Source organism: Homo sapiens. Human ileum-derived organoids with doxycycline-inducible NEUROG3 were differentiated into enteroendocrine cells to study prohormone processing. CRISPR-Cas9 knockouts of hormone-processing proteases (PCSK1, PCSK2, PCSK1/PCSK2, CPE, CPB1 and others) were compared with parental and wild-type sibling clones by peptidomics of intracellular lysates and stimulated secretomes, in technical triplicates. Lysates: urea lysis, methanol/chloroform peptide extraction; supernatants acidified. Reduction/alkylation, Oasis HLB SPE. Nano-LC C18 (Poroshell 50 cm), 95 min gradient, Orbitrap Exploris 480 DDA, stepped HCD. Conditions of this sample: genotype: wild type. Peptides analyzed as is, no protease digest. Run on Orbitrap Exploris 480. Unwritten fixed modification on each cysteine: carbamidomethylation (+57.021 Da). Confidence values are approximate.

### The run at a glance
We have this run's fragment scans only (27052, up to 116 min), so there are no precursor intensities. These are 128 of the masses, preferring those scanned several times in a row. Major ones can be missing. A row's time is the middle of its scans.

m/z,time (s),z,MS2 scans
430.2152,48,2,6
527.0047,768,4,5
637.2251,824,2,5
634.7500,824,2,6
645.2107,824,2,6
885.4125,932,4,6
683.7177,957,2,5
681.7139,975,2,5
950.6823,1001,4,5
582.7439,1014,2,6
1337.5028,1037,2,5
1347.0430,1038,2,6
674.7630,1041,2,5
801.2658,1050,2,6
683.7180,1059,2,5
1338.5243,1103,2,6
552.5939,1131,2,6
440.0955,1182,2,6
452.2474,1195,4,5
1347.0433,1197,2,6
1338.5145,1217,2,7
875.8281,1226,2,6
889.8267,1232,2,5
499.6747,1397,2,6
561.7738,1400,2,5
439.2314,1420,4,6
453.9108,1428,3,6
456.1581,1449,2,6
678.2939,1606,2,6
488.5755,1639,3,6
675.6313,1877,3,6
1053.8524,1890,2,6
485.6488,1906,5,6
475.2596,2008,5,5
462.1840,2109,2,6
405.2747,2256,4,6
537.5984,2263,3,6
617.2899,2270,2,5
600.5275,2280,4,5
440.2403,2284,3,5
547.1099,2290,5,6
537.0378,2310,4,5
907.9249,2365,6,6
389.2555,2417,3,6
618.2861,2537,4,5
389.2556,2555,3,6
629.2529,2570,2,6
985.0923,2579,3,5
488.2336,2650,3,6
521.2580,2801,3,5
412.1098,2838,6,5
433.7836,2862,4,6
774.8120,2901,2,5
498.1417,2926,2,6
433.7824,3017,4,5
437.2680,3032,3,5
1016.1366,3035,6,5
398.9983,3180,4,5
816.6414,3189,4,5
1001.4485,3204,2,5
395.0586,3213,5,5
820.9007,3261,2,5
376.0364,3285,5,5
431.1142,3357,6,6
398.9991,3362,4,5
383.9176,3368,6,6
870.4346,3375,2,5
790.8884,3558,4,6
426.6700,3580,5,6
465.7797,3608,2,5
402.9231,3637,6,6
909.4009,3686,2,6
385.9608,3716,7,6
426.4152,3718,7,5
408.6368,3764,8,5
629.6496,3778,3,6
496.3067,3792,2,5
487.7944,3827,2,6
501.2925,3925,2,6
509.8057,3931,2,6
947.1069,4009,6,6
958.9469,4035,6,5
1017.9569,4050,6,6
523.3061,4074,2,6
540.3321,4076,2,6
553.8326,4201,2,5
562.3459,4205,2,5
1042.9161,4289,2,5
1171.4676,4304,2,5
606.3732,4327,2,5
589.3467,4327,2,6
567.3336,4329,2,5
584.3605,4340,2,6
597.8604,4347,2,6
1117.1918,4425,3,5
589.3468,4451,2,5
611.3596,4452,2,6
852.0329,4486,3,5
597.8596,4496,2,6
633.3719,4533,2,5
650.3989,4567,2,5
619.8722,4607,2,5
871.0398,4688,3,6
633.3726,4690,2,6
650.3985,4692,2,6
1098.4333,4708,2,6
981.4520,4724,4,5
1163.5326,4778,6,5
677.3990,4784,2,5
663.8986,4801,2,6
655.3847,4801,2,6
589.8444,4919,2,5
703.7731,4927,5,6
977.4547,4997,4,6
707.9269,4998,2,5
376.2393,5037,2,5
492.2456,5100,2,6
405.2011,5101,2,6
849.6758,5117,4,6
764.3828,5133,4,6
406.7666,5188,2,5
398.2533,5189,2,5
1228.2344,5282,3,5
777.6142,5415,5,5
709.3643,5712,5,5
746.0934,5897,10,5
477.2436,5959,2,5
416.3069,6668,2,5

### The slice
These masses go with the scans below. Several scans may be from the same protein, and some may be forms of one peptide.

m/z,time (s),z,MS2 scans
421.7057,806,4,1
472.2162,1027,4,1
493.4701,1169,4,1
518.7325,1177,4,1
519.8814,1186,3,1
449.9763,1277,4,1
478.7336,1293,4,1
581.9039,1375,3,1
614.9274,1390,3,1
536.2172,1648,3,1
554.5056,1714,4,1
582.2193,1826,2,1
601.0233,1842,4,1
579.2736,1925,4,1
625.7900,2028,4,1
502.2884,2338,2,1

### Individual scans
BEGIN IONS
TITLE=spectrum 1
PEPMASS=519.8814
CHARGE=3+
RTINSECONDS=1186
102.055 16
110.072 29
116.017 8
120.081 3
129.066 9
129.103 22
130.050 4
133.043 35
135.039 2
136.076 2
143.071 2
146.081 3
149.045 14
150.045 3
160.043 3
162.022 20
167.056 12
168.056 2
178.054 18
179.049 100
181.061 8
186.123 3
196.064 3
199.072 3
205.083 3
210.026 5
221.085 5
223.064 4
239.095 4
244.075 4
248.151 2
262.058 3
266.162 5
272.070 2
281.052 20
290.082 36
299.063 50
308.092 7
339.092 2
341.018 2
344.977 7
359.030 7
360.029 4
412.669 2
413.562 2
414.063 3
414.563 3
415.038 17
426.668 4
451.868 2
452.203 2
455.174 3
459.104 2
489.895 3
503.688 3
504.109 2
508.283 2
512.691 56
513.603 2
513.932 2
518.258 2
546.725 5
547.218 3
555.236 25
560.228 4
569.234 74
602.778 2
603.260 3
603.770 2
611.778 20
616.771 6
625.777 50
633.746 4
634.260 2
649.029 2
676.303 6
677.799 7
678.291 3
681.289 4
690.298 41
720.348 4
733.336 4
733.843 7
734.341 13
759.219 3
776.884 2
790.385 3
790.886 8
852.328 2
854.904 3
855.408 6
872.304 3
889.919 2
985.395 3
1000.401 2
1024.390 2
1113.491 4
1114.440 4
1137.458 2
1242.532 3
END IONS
Rank 1: HKECCHGDLLEC [99%]
Protein: Albumin (ALB, P02769, Bos taurus), a common contaminant
Explained peaks: 102.055 = imm(E); 110.072 = imm(H); 133.043 = imm(C(cam)); 179.049 = y1; 248.151 = b2-H2O; 266.162 = b2; 290.082 = y2-H2O; 308.092 = y2; 426.668 = b6++; 455.174 = b7++; 503.688 = b8-H2O++; 512.691 = b8++; 555.236 = b4; 560.228 = b9-H2O++; 569.234 = b9++; 616.771 = b10-H2O++; 625.777 = b10++; 681.289 = b11-H2O++; 690.298 = b11++; 852.328 = b6; 985.395 = y8-H2O; 1137.458 = b9

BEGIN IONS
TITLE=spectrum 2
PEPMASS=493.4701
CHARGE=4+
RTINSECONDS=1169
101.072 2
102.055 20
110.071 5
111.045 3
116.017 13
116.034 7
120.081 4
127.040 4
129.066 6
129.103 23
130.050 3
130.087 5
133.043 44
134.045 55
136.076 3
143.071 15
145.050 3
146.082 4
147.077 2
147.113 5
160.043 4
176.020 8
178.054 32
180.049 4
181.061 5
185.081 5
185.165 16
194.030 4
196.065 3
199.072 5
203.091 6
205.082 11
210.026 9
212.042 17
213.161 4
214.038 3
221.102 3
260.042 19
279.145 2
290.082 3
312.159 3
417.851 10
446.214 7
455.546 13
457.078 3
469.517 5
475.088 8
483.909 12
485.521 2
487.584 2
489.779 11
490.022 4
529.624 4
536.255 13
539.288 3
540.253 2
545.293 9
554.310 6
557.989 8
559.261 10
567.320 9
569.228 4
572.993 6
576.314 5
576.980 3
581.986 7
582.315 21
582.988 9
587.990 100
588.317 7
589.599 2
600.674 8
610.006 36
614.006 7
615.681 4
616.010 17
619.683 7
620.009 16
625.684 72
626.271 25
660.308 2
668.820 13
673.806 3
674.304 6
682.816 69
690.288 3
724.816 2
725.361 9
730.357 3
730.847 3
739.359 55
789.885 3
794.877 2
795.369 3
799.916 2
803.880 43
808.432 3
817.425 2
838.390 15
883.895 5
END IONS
Rank 1: KVHKECCHGDLLECAD [90%]
Protein: Albumin (ALB, P02769, Bos taurus), a common contaminant
Explained peaks: 102.055 = imm(E); 110.071 = imm(H); 116.034 = y1-H2O; 133.043 = imm(C(cam)); 134.045 = y1; 205.082 = y2; 417.851 = b10+++; 455.546 = b11+++; 536.255 = b13+++; 540.253 = b8++; 589.599 = b14+++; 626.271 = b10++; 673.806 = b11-H2O++; 674.304 = b11-NH3++; 682.816 = b11++; 730.357 = b12-H2O++; 730.847 = b12-NH3++; 739.359 = b12++; 794.877 = b13-H2O++; 795.369 = b13-NH3++; 803.880 = b13++; 883.895 = b14++

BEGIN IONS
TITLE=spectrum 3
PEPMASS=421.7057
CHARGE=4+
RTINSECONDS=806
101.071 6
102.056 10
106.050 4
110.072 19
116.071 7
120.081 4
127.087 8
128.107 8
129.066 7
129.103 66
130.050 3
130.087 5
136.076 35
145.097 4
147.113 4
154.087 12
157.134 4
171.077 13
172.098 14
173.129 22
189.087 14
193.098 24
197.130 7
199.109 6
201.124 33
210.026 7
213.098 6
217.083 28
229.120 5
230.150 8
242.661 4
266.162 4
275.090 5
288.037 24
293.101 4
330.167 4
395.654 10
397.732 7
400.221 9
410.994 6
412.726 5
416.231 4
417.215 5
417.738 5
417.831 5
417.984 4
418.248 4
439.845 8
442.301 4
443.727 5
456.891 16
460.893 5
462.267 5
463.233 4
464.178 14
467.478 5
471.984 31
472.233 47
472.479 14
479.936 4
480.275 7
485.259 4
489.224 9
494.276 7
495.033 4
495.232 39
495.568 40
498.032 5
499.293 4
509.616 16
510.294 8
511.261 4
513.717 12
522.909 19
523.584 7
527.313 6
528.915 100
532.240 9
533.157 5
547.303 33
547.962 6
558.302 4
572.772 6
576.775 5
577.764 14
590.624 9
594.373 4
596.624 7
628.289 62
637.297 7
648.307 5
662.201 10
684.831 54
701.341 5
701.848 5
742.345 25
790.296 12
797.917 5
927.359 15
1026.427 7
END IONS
Rank 1: VTDLTKVHKECCHG [99%]
Protein: Albumin (ALB, P02769, Bos taurus), a common contaminant
Explained peaks: 102.056 = imm(E); 110.072 = imm(H); 173.129 = a2; 201.124 = b2; 213.098 = y2; 330.167 = int(TDL); 395.654 = y6++; 442.301 = int(LTKV); 456.891 = y11+++; 464.178 = y7++; 494.276 = int(VHKE); 495.232 = y12+++; 495.568 = y12+++ iso1; 513.717 = y8++; 528.915 = y13+++; 533.157 = y4; 577.764 = y9++; 628.289 = y10++; 662.201 = y5; 684.831 = y11++; 742.345 = y12++; 790.296 = y6; 927.359 = y7; 1026.427 = y8

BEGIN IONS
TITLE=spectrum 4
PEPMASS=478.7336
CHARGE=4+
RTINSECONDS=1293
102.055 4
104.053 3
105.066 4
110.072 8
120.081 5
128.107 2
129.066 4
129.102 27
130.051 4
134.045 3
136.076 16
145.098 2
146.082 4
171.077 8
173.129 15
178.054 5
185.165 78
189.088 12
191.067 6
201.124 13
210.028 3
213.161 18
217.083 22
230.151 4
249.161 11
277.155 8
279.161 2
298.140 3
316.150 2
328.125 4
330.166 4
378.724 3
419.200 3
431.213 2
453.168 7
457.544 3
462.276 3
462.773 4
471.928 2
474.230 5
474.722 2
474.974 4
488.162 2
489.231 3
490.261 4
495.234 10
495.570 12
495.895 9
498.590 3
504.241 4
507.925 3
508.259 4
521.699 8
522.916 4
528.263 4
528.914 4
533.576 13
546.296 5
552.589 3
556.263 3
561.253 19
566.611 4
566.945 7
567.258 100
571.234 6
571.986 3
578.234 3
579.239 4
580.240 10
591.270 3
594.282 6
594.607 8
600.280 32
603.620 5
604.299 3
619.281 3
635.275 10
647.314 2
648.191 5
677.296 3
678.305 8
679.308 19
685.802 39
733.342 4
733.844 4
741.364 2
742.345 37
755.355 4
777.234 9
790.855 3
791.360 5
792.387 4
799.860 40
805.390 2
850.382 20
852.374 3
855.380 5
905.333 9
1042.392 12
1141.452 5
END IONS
Rank 1: LVTDLTKVHKECCHGD [99%]
Protein: Albumin (ALB, P02769, Bos taurus), a common contaminant
Explained peaks: 102.055 = imm(E); 110.072 = imm(H); 134.045 = y1; 173.129 = int(VT-CO); 185.165 = a2; 189.088 = int(TD-CO); 191.067 = y2; 201.124 = int(VT); 213.161 = b2; 217.083 = int(TD); 230.151 = int(TK); 298.140 = int(VTD-H2O); 316.150 = int(VTD); 328.125 = y3; 330.166 = int(TDL); 431.213 = int(TDLT); 453.168 = y7++; 457.544 = y11+++; 474.230 = precursor-H2O++++; 488.162 = y4; 495.234 = y12+++; 495.570 = y12+++ iso1; 521.699 = y8++; 533.576 = y13+++; 567.258 = y14+++; 571.234 = y9++; 600.280 = y15+++; 635.275 = y10++; 648.191 = y5; 677.296 = y11-NH3++; 685.802 = y11++; 733.342 = y12-H2O++; 733.844 = y12-NH3++; 742.345 = y12++; 777.234 = y6; 790.855 = y13-H2O++; 791.360 = y13-H2O++ iso1; 799.860 = y13++; 850.382 = y14++; 905.333 = y7; 1042.392 = y8; 1141.452 = y9

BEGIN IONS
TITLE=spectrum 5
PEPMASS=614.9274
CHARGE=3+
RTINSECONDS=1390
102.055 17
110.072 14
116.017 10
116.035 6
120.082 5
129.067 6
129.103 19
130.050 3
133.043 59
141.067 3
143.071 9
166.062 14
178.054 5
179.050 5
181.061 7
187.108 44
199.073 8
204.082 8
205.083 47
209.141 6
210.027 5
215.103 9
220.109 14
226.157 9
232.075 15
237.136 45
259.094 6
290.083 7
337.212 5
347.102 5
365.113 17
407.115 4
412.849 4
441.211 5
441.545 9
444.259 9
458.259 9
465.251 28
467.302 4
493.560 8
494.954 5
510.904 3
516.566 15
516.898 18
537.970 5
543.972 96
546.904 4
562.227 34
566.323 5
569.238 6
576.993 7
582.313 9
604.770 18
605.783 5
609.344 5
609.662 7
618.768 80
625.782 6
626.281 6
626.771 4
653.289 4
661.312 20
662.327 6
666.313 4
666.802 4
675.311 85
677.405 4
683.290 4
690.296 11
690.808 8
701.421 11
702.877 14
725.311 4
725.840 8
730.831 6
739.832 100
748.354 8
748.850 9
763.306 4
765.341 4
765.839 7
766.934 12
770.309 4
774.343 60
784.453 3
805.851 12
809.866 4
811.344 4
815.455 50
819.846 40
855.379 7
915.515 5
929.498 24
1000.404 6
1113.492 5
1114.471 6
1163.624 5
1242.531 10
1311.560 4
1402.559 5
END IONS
Relative to scan 2, this peptide measures about 128.09 Da lighter. Shared peaks include scan 2's y2. Shifted by that mass, divided by the ion's charge: that scan's b10++ to 562.227 (b9++ here), b11++ to 618.768 (b10++ here), b12++ to 675.311 (b11++ here), b13++ to 739.832 (b12++ here), b14++ to 819.846 (b13++ here).
Rank 1: VHKECCHGDLLECAD [99%]
Protein: Albumin (ALB, P02769, Bos taurus), a common contaminant
Explained peaks: 102.055 = imm(E); 110.072 = imm(H); 116.035 = y1-H2O; 133.043 = imm(C(cam)); 205.083 = y2; 209.141 = a2; 237.136 = b2; 347.102 = y3-H2O; 365.113 = y3; 562.227 = b9++; 618.768 = b10++; 666.802 = b11-NH3++; 675.311 = b11++; 730.831 = b12-H2O++; 739.832 = b12++; 819.846 = b13++

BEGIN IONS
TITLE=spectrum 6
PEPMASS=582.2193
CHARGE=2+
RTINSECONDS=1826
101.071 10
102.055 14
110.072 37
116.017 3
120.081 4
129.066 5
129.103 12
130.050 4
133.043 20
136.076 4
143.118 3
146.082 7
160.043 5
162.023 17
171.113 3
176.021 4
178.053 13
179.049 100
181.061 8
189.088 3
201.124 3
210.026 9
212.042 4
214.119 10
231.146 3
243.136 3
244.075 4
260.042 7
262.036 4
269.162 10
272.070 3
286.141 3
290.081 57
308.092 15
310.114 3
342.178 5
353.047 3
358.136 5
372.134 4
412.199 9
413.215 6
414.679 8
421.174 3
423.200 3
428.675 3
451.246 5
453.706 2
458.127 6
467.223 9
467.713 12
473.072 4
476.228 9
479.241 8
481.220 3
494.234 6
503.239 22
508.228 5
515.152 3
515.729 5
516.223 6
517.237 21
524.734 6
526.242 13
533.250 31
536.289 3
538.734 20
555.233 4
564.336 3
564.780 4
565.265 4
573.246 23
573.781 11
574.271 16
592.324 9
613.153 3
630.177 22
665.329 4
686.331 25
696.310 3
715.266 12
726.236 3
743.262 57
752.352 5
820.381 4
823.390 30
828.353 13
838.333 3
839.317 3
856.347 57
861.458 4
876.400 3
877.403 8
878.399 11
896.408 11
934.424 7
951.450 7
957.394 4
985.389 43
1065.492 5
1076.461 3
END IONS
Compared with scan 1, this peptide measures about 394.20 Da lighter. Recurring here: scan 1's y1 and y2. Moved by the same mass, divided by the ion's charge: that scan's b6 to 458.127 (b3 here), b9 to 743.262 (b6 here), b9++ to 372.134 (b6++ here), b10++ to 428.675 (b7++ here).
Rank 1: CCHGDLLEC [99%]
Protein: Albumin (ALB, P02769, Bos taurus), a common contaminant
Explained peaks: 102.055 = imm(E); 110.072 = imm(H); 133.043 = a1; 179.049 = y1; 286.141 = int(GDL); 290.081 = y2-H2O; 308.092 = y2; 310.114 = int(HGD); 372.134 = b6++; 421.174 = y3; 423.200 = int(HGDL); 428.675 = b7++; 458.127 = b3; 515.152 = b4; 630.177 = b5; 715.266 = a6; 743.262 = b6; 828.353 = a7; 838.333 = b7-H2O; 856.347 = b7; 957.394 = a8; 985.389 = b8

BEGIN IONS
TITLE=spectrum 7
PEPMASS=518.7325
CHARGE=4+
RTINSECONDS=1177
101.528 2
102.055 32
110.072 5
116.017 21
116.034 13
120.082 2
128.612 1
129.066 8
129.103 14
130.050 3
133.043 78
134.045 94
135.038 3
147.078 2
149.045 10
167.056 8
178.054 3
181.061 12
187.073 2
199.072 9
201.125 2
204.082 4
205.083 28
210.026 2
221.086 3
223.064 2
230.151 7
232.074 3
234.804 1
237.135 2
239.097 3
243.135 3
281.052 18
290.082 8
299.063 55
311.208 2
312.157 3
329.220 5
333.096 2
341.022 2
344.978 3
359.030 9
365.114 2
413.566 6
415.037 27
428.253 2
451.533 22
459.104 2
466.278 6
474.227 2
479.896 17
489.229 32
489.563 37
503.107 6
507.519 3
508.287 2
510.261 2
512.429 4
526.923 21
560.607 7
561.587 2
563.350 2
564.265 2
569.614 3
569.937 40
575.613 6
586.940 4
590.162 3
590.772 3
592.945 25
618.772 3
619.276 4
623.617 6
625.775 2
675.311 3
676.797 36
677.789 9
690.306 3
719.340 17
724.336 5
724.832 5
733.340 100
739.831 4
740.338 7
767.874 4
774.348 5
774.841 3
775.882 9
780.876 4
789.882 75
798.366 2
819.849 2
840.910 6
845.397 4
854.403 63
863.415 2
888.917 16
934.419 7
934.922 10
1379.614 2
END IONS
Against scan 2, this peptide measures about 101.05 Da heavier. Recurring here: scan 2's y1 and y2. Shifted by that mass, divided by the ion's charge: scan 2's b8++ to 590.772 (b9++ here), b10++ to 676.797 (b11++ here), b10+++ to 451.533 (b11+++ here), b11++ to 733.340 (b12++ here), b11+++ to 489.229 (b12+++ here).
Rank 1: TKVHKECCHGDLLECAD [99%]
Protein: Albumin (ALB, P02769, Bos taurus), a common contaminant
Explained peaks: 102.055 = imm(E); 110.072 = imm(H); 116.034 = y1-H2O; 133.043 = imm(C(cam)); 134.045 = y1; 187.073 = y2-H2O; 204.082 = int(CA-CO); 205.083 = y2; 230.151 = b2; 232.074 = int(CA); 237.135 = int(VH); 243.135 = int(LE); 290.082 = int(EC); 311.208 = b3-H2O; 329.220 = b3; 365.114 = y3; 451.533 = b11+++; 466.278 = b4; 489.229 = b12+++; 489.563 = b12+++ iso1; 526.923 = b13+++; 569.937 = b14+++; 590.772 = b9++; 676.797 = b11++; 724.336 = b12-H2O++; 724.832 = b12-NH3++; 733.340 = b12++; 780.876 = b13-H2O++; 789.882 = b13++; 845.397 = b14-H2O++; 854.403 = b14++; 934.419 = b15++; 934.922 = b15++ iso1

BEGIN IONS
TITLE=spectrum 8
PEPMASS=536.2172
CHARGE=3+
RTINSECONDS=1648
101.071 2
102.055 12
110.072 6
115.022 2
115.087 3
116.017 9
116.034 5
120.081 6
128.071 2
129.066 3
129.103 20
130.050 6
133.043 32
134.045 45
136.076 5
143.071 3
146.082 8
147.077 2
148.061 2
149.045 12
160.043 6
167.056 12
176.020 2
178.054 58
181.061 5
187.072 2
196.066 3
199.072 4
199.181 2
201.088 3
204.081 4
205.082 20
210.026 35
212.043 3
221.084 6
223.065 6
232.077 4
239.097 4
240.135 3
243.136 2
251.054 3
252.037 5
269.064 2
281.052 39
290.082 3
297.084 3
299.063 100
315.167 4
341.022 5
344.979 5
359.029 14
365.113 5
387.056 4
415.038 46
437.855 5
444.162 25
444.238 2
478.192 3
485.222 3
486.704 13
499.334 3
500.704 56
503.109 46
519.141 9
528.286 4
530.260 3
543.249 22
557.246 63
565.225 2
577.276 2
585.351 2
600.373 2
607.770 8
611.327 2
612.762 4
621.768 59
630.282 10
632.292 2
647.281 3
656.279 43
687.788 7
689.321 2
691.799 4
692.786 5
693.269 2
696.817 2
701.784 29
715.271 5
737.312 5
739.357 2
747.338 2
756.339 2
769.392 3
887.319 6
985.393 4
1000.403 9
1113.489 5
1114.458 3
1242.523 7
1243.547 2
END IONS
Relative to scan 5, the neutral mass is about 236.13 Da lighter. Recurring here: that scan's y2 and y3. Moved by the same mass, divided by the ion's charge: scan 5's b9++ to 444.162 (b7++ here), b10++ to 500.704 (b8++ here), b11++ to 557.246 (b9++ here), b12++ to 621.768 (b10++ here), b13++ to 701.784 (b11++ here).
Rank 1: KECCHGDLLECAD [99%]
Protein: Albumin (ALB, P02769, Bos taurus), a common contaminant
Explained peaks: 102.055 = imm(E); 110.072 = imm(H); 116.034 = y1-H2O; 133.043 = imm(C(cam)); 134.045 = y1; 187.072 = y2-H2O; 205.082 = y2; 240.135 = b2-H2O; 365.113 = y3; 444.162 = b7++; 500.704 = b8++; 557.246 = b9++; 612.762 = b10-H2O++; 621.768 = b10++; 693.269 = b11-NH3++; 701.784 = b11++; 715.271 = b5; 887.319 = b7; 1000.403 = b8; 1113.489 = b9; 1242.523 = b10

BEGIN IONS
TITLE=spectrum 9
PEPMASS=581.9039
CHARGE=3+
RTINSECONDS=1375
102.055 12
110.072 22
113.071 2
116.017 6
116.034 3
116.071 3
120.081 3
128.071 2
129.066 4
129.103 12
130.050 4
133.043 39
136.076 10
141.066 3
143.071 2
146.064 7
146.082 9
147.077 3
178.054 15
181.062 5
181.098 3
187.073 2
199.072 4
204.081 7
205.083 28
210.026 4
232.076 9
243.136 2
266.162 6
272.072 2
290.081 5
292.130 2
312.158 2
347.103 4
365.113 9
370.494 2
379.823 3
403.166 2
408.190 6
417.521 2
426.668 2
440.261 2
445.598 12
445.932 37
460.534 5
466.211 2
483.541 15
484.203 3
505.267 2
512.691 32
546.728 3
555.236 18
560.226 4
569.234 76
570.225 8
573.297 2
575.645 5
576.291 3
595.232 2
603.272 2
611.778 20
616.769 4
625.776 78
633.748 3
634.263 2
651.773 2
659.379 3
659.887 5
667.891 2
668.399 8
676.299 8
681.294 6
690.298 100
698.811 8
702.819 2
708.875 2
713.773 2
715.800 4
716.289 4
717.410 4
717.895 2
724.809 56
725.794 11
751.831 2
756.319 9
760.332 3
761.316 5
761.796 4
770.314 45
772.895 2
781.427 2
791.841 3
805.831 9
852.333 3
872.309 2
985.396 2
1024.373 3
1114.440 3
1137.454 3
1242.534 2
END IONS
Compared with scan 5, the neutral mass is about 99.07 Da lighter. The peaks in common include that scan's y2 and y3. Shifted by that mass, divided by the ion's charge: that scan's b9++ to 512.691 (b8++ here), b10++ to 569.234 (b9++ here), b11++ to 625.776 (b10++ here), b12++ to 690.298 (b11++ here), b13++ to 770.314 (b12++ here).
Rank 1: HKECCHGDLLECAD [99%]
Protein: Albumin (ALB, P02769, Bos taurus), a common contaminant
Explained peaks: 102.055 = imm(E); 110.072 = imm(H); 116.034 = y1-H2O; 133.043 = imm(C(cam)); 187.073 = y2-H2O; 204.081 = int(CA-CO); 205.083 = y2; 232.076 = int(CA); 243.136 = int(LE); 266.162 = b2; 272.072 = int(EC-H2O); 290.081 = int(EC); 347.103 = y3-H2O; 365.113 = y3; 403.166 = int(LEC); 426.668 = b6++; 512.691 = b8++; 555.236 = b4; 560.226 = b9-H2O++; 569.234 = b9++; 595.232 = y10++; 616.769 = b10-H2O++; 625.776 = b10++; 681.294 = b11-H2O++; 690.298 = b11++; 761.796 = b12-NH3++; 770.314 = b12++; 805.831 = b13++; 852.333 = b6; 1024.373 = b8; 1137.454 = b9

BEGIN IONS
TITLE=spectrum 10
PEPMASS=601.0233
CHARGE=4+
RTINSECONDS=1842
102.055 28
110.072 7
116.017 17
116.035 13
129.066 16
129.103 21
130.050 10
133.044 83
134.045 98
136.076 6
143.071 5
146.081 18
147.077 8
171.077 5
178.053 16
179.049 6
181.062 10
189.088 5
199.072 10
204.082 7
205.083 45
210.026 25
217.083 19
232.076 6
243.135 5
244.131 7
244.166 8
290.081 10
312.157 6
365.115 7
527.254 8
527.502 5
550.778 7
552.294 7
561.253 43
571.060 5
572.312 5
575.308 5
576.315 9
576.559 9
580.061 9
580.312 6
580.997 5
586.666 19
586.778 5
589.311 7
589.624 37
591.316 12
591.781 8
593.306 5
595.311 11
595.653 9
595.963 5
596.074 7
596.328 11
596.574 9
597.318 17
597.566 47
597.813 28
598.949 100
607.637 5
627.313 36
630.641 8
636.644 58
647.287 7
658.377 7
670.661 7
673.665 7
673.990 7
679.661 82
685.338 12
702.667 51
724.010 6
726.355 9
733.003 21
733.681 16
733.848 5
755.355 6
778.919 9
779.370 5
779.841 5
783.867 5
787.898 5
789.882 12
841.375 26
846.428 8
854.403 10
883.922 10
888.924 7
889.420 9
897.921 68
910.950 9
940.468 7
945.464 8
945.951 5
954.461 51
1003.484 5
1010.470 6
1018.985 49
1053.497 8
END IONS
Compared with scan 7, this peptide measures about 329.16 Da heavier. The peaks in common include that scan's y1, y2 and y3. Moved by the same mass, divided by the ion's charge: that scan's b3 to 658.377 (b6 here), b9++ to 755.355 (b12++ here), b11++ to 841.375 (b14++ here), b11+++ to 561.253 (b14+++ here), b12++ to 897.921 (b15++ here).
Rank 1: TDLTKVHKECCHGDLLECAD [99%]
Protein: Albumin (ALB, P02769, Bos taurus), a common contaminant
Explained peaks: 102.055 = imm(E); 110.072 = imm(H); 116.035 = y1-H2O; 133.044 = imm(C(cam)); 134.045 = y1; 189.088 = a2; 199.072 = b2-H2O; 204.082 = int(CA-CO); 205.083 = y2; 217.083 = b2; 232.076 = int(CA); 243.135 = int(LE); 290.081 = int(EC); 312.157 = b3-H2O; 365.115 = y3; 561.253 = b14+++; 598.949 = b15+++; 636.644 = b16+++; 658.377 = b6; 679.661 = b17+++; 733.003 = b18+++; 755.355 = b12++; 783.867 = b13++; 841.375 = b14++; 897.921 = b15++; 945.464 = b16-H2O++; 945.951 = b16-NH3++; 954.461 = b16++; 1010.470 = b17-NH3++; 1018.985 = b17++

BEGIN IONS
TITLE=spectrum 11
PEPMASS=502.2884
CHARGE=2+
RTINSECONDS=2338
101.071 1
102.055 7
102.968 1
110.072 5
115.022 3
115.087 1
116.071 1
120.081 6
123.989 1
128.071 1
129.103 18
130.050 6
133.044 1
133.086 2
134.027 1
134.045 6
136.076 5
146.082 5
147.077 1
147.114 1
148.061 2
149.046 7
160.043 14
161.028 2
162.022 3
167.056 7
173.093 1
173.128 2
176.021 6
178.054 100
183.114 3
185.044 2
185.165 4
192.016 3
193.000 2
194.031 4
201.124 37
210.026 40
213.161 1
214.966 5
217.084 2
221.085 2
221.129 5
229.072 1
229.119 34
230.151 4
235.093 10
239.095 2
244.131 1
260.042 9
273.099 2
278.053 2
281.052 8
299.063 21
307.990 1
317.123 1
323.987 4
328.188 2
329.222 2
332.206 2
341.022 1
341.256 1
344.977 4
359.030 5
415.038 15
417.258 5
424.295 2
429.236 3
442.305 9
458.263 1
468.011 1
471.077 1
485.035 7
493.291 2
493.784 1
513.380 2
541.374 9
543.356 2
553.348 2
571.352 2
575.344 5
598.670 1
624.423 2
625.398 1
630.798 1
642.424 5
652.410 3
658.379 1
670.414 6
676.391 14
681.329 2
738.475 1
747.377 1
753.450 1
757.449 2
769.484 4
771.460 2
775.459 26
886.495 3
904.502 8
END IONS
Rank 1: VEVTKLVTD [99%]
Protein: Albumin (ALB, P02769, Bos taurus), a common contaminant
Explained peaks: 102.055 = imm(E); 134.045 = y1; 201.124 = a2; 217.084 = y2-H2O; 229.119 = b2; 235.093 = y2; 328.188 = b3; 329.222 = int(VTK); 341.256 = int(KLV); 429.236 = b4; 442.305 = int(VTKL); 458.263 = int(EVTK); 575.344 = y5; 642.424 = a6; 652.410 = b6-H2O; 658.379 = y6-H2O; 670.414 = b6; 676.391 = y6; 757.449 = y7-H2O; 769.484 = b7; 775.459 = y7; 886.495 = y8-H2O; 904.502 = y8

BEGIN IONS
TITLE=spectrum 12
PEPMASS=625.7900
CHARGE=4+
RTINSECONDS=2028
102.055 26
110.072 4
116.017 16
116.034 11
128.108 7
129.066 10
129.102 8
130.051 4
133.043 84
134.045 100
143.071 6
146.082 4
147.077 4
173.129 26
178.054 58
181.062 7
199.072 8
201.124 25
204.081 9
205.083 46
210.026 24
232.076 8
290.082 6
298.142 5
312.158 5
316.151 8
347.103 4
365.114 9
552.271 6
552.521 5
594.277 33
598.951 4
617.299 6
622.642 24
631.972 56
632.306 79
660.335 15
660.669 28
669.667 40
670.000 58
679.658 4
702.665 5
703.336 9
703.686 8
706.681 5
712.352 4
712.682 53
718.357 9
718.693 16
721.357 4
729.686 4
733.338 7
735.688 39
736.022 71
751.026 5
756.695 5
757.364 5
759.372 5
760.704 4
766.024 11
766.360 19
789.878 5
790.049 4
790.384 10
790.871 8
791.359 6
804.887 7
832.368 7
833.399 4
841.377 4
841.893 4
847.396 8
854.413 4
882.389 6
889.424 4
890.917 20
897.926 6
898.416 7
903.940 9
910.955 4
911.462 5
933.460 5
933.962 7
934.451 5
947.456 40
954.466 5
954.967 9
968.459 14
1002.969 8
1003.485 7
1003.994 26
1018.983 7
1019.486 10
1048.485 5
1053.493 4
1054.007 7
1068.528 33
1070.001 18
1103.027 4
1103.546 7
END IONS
Compared with scan 10, the neutral mass is about 99.07 Da heavier. Shared peaks include that scan's y1, y2 and y3. Moved by the same mass, divided by the ion's charge: scan 10's b2 to 316.151 (b3 here), b12++ to 804.887 (b13++ here), b13++ to 833.399 (b14++ here), b14++ to 890.917 (b15++ here), b14+++ to 594.277 (b15+++ here).
Rank 1: VTDLTKVHKECCHGDLLECAD [99%]
Protein: Albumin (ALB, P02769, Bos taurus), a common contaminant
Explained peaks: 102.055 = imm(E); 110.072 = imm(H); 116.034 = y1-H2O; 133.043 = imm(C(cam)); 134.045 = y1; 173.129 = a2; 201.124 = b2; 205.083 = y2; 298.142 = b3-H2O; 316.151 = b3; 347.103 = y3-H2O; 365.114 = y3; 594.277 = b15+++; 631.972 = b16+++; 632.306 = b16+++ iso1; 669.667 = b17+++; 670.000 = b17+++ iso1; 712.682 = b18+++; 766.024 = b19+++; 766.360 = b19+++ iso1; 804.887 = b13++; 833.399 = b14++; 890.917 = b15++; 947.456 = b16++; 1003.994 = b17++; 1068.528 = b18++

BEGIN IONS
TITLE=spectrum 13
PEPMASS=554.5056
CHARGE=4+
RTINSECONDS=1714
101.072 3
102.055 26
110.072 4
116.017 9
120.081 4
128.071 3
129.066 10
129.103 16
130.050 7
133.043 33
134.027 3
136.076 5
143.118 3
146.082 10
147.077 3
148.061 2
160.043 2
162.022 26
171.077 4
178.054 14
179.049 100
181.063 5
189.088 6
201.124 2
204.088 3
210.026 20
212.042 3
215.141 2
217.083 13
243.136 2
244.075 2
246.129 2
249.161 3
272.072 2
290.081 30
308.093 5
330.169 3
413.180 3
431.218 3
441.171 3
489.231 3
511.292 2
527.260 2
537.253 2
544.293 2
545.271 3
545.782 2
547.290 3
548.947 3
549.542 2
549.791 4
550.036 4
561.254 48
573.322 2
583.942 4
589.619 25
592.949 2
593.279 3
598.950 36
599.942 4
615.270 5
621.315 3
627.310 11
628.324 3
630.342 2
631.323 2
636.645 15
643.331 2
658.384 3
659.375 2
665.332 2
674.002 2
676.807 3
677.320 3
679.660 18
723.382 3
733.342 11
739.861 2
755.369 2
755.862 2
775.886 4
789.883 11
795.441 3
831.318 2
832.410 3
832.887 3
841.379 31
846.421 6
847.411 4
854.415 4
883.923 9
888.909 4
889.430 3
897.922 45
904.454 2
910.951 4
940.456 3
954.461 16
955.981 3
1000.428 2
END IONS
Relative to scan 10, this peptide measures about 186.07 Da lighter. Recurring here: scan 10's b6, b14++, b14+++, b15++, b15+++, b16++, b16+++ and b17+++. Shifted by that mass: scan 10's y3 to 179.049 (y1 here).
Rank 1: TDLTKVHKECCHGDLLEC [99%]
Protein: Albumin (ALB, P02769, Bos taurus), a common contaminant
Explained peaks: 102.055 = imm(E); 110.072 = imm(H); 133.043 = imm(C(cam)); 179.049 = y1; 189.088 = a2; 215.141 = int(LT); 217.083 = b2; 243.136 = int(LE); 290.081 = y2-H2O; 308.093 = y2; 330.169 = b3; 413.180 = y7-H2O++; 431.218 = b4; 561.254 = b14+++; 598.950 = b15+++; 636.645 = b16+++; 658.384 = b6; 679.660 = b17+++; 795.441 = b7; 841.379 = b14++; 888.909 = b15-H2O++; 897.922 = b15++; 954.461 = b16++

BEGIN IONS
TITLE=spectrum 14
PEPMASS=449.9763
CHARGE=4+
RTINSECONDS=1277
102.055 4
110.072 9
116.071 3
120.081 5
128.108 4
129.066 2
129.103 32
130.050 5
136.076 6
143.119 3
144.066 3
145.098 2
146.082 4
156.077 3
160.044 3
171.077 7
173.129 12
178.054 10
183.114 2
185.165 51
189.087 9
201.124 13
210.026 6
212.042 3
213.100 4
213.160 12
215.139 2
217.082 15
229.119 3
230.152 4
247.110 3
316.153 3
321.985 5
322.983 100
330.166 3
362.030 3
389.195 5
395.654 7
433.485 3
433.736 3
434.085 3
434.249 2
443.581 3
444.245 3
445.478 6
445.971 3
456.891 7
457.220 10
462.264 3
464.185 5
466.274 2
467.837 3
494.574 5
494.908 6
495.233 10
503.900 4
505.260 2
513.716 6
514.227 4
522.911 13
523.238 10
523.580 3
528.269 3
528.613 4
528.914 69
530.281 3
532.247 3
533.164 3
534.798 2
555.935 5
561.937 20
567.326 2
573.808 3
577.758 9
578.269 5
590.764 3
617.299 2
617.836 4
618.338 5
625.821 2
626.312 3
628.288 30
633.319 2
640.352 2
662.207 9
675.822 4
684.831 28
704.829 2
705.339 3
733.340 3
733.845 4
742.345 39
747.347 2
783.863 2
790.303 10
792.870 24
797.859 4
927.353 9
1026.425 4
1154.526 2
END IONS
Relative to scan 3, this peptide measures about 113.08 Da heavier. Recurring here: scan 3's y8++, y9++, y10++, y11++, y11+++, y12++, y12+++ and y13+++.
Rank 1: LVTDLTKVHKECCHG [99%]
Protein: Albumin (ALB, P02769, Bos taurus), a common contaminant
Explained peaks: 102.055 = imm(E); 110.072 = imm(H); 173.129 = int(VT-CO); 183.114 = int(VT-H2O); 185.165 = a2; 189.087 = int(TD-CO); 201.124 = int(VT); 213.100 = y2; 213.160 = b2; 215.139 = int(LT); 217.082 = int(TD); 229.119 = int(DL); 230.152 = int(TK); 316.153 = int(VTD); 330.166 = int(TDL); 395.654 = y6++; 445.478 = precursor-H2O++++; 456.891 = y11+++; 464.185 = y7++; 495.233 = y12+++; 513.716 = y8++; 528.914 = y13+++; 533.164 = y4; 561.937 = y14+++; 577.758 = y9++; 628.288 = y10++; 662.207 = y5; 675.822 = y11-H2O++; 684.831 = y11++; 733.340 = y12-H2O++; 733.845 = y12-H2O++ iso1; 742.345 = y12++; 783.863 = y13-H2O++; 790.303 = y6; 792.870 = y13++; 927.353 = y7; 1026.425 = y8; 1154.526 = y9

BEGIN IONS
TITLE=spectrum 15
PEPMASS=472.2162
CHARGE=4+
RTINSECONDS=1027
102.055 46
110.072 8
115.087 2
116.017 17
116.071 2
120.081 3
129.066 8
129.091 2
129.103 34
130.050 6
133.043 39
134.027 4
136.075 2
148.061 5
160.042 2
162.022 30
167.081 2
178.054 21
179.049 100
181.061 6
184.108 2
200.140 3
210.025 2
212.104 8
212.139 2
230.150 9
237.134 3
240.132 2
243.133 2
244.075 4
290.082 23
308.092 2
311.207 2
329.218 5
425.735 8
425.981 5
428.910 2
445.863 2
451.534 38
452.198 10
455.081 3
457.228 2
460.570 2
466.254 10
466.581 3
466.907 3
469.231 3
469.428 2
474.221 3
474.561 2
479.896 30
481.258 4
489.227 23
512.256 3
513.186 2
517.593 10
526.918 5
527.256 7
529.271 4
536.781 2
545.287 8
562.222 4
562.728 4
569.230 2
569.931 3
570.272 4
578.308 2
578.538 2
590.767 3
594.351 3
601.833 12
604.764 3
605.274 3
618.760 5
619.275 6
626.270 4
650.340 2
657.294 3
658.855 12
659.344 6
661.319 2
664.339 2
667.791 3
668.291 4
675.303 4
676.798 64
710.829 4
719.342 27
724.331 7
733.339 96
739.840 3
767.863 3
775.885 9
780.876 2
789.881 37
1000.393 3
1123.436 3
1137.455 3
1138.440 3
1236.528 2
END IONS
Compared with scan 7, this peptide measures about 186.07 Da lighter. Recurring here: that scan's b9++, b11++, b11+++, b12++, b12+++, b13++, b13+++ and b14+++. Shifted by that mass: scan 7's y3 to 179.049 (y1 here).
Rank 1: TKVHKECCHGDLLEC [99%]
Protein: Albumin (ALB, P02769, Bos taurus), a common contaminant
Explained peaks: 102.055 = imm(E); 110.072 = imm(H); 133.043 = imm(C(cam)); 179.049 = y1; 212.139 = b2-H2O; 230.150 = b2; 237.134 = int(VH); 243.133 = int(LE); 290.082 = y2-H2O; 308.092 = y2; 311.207 = b3-H2O; 329.218 = b3; 451.534 = b11+++; 489.227 = b12+++; 526.918 = b13+++; 527.256 = b13+++ iso1; 569.931 = b14+++; 590.767 = b9++; 667.791 = b11-H2O++; 668.291 = b11-NH3++; 676.798 = b11++; 724.331 = b12-H2O++; 733.339 = b12++; 780.876 = b13-H2O++; 789.881 = b13++

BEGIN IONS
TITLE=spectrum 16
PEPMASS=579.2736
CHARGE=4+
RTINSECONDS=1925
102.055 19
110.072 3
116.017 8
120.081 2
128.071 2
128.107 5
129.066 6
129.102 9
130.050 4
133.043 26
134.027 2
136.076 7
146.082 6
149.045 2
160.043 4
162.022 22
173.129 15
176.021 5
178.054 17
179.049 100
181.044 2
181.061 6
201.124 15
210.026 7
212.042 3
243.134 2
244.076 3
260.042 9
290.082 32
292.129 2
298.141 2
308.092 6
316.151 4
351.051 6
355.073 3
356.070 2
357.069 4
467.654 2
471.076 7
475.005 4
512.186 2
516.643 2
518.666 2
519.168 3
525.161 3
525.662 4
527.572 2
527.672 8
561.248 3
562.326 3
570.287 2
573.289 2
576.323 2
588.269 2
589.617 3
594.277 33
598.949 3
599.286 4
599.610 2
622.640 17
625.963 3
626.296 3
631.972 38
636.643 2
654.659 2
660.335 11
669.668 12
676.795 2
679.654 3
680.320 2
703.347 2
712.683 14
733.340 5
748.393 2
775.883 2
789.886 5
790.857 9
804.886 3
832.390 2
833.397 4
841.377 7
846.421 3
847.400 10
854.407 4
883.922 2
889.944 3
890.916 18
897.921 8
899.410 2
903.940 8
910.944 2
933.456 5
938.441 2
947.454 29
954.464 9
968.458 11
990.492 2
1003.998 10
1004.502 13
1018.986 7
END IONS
Compared with scan 13, the neutral mass is about 99.07 Da heavier. Shared peaks include that scan's y1 and y2. Shifted by that mass, divided by the ion's charge: scan 13's b2 to 316.151 (b3 here), b14++ to 890.916 (b15++ here), b14+++ to 594.277 (b15+++ here), b15++ to 947.454 (b16++ here), b15+++ to 631.972 (b16+++ here).
Rank 1: VTDLTKVHKECCHGDLLEC [99%]
Protein: Albumin (ALB, P02769, Bos taurus), a common contaminant
Explained peaks: 102.055 = imm(E); 110.072 = imm(H); 133.043 = imm(C(cam)); 173.129 = a2; 179.049 = y1; 201.124 = b2; 243.134 = int(LE); 290.082 = y2-H2O; 298.141 = b3-H2O; 308.092 = y2; 316.151 = b3; 576.323 = b10++; 594.277 = b15+++; 631.972 = b16+++; 669.668 = b17+++; 712.683 = b18+++; 804.886 = b13++; 833.397 = b14++; 890.916 = b15++; 938.441 = b16-H2O++; 947.454 = b16++; 1003.998 = b17++; 1004.502 = b17++ iso1

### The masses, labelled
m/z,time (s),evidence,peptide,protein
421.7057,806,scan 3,VTDLTKVHKECCHG,"ALB of Bos taurus, a contaminant"
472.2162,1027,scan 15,TKVHKECCHGDLLEC,"ALB of Bos taurus, a contaminant"
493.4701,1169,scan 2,KVHKECCHGDLLECAD,"ALB of Bos taurus, a contaminant"
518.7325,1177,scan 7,TKVHKECCHGDLLECAD,"ALB of Bos taurus, a contaminant"
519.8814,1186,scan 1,HKECCHGDLLEC,"ALB of Bos taurus, a contaminant"
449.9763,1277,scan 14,LVTDLTKVHKECCHG,"ALB of Bos taurus, a contaminant"
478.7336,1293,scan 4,LVTDLTKVHKECCHGD,"ALB of Bos taurus, a contaminant"
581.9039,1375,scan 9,HKECCHGDLLECAD,"ALB of Bos taurus, a contaminant"
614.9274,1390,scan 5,VHKECCHGDLLECAD,"ALB of Bos taurus, a contaminant"
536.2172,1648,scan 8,KECCHGDLLECAD,"ALB of Bos taurus, a contaminant"
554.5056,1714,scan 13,TDLTKVHKECCHGDLLEC,"ALB of Bos taurus, a contaminant"
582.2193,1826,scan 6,CCHGDLLEC,"ALB of Bos taurus, a contaminant"
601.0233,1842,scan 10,TDLTKVHKECCHGDLLECAD,"ALB of Bos taurus, a contaminant"
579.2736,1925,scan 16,VTDLTKVHKECCHGDLLEC,"ALB of Bos taurus, a contaminant"
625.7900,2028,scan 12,VTDLTKVHKECCHGDLLECAD,"ALB of Bos taurus, a contaminant"
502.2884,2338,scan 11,VEVTKLVTD,"ALB of Bos taurus, a contaminant"

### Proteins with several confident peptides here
- Scans 1, 2, 3, 4, 5, 6, 7, 8, 9, 10, 11, 12, 13, 14, 15 and 16: 16 peptides of Albumin (ALB, P02769, Bos taurus), a common contaminant. These scans cover residues 252-278 of its 607 residues.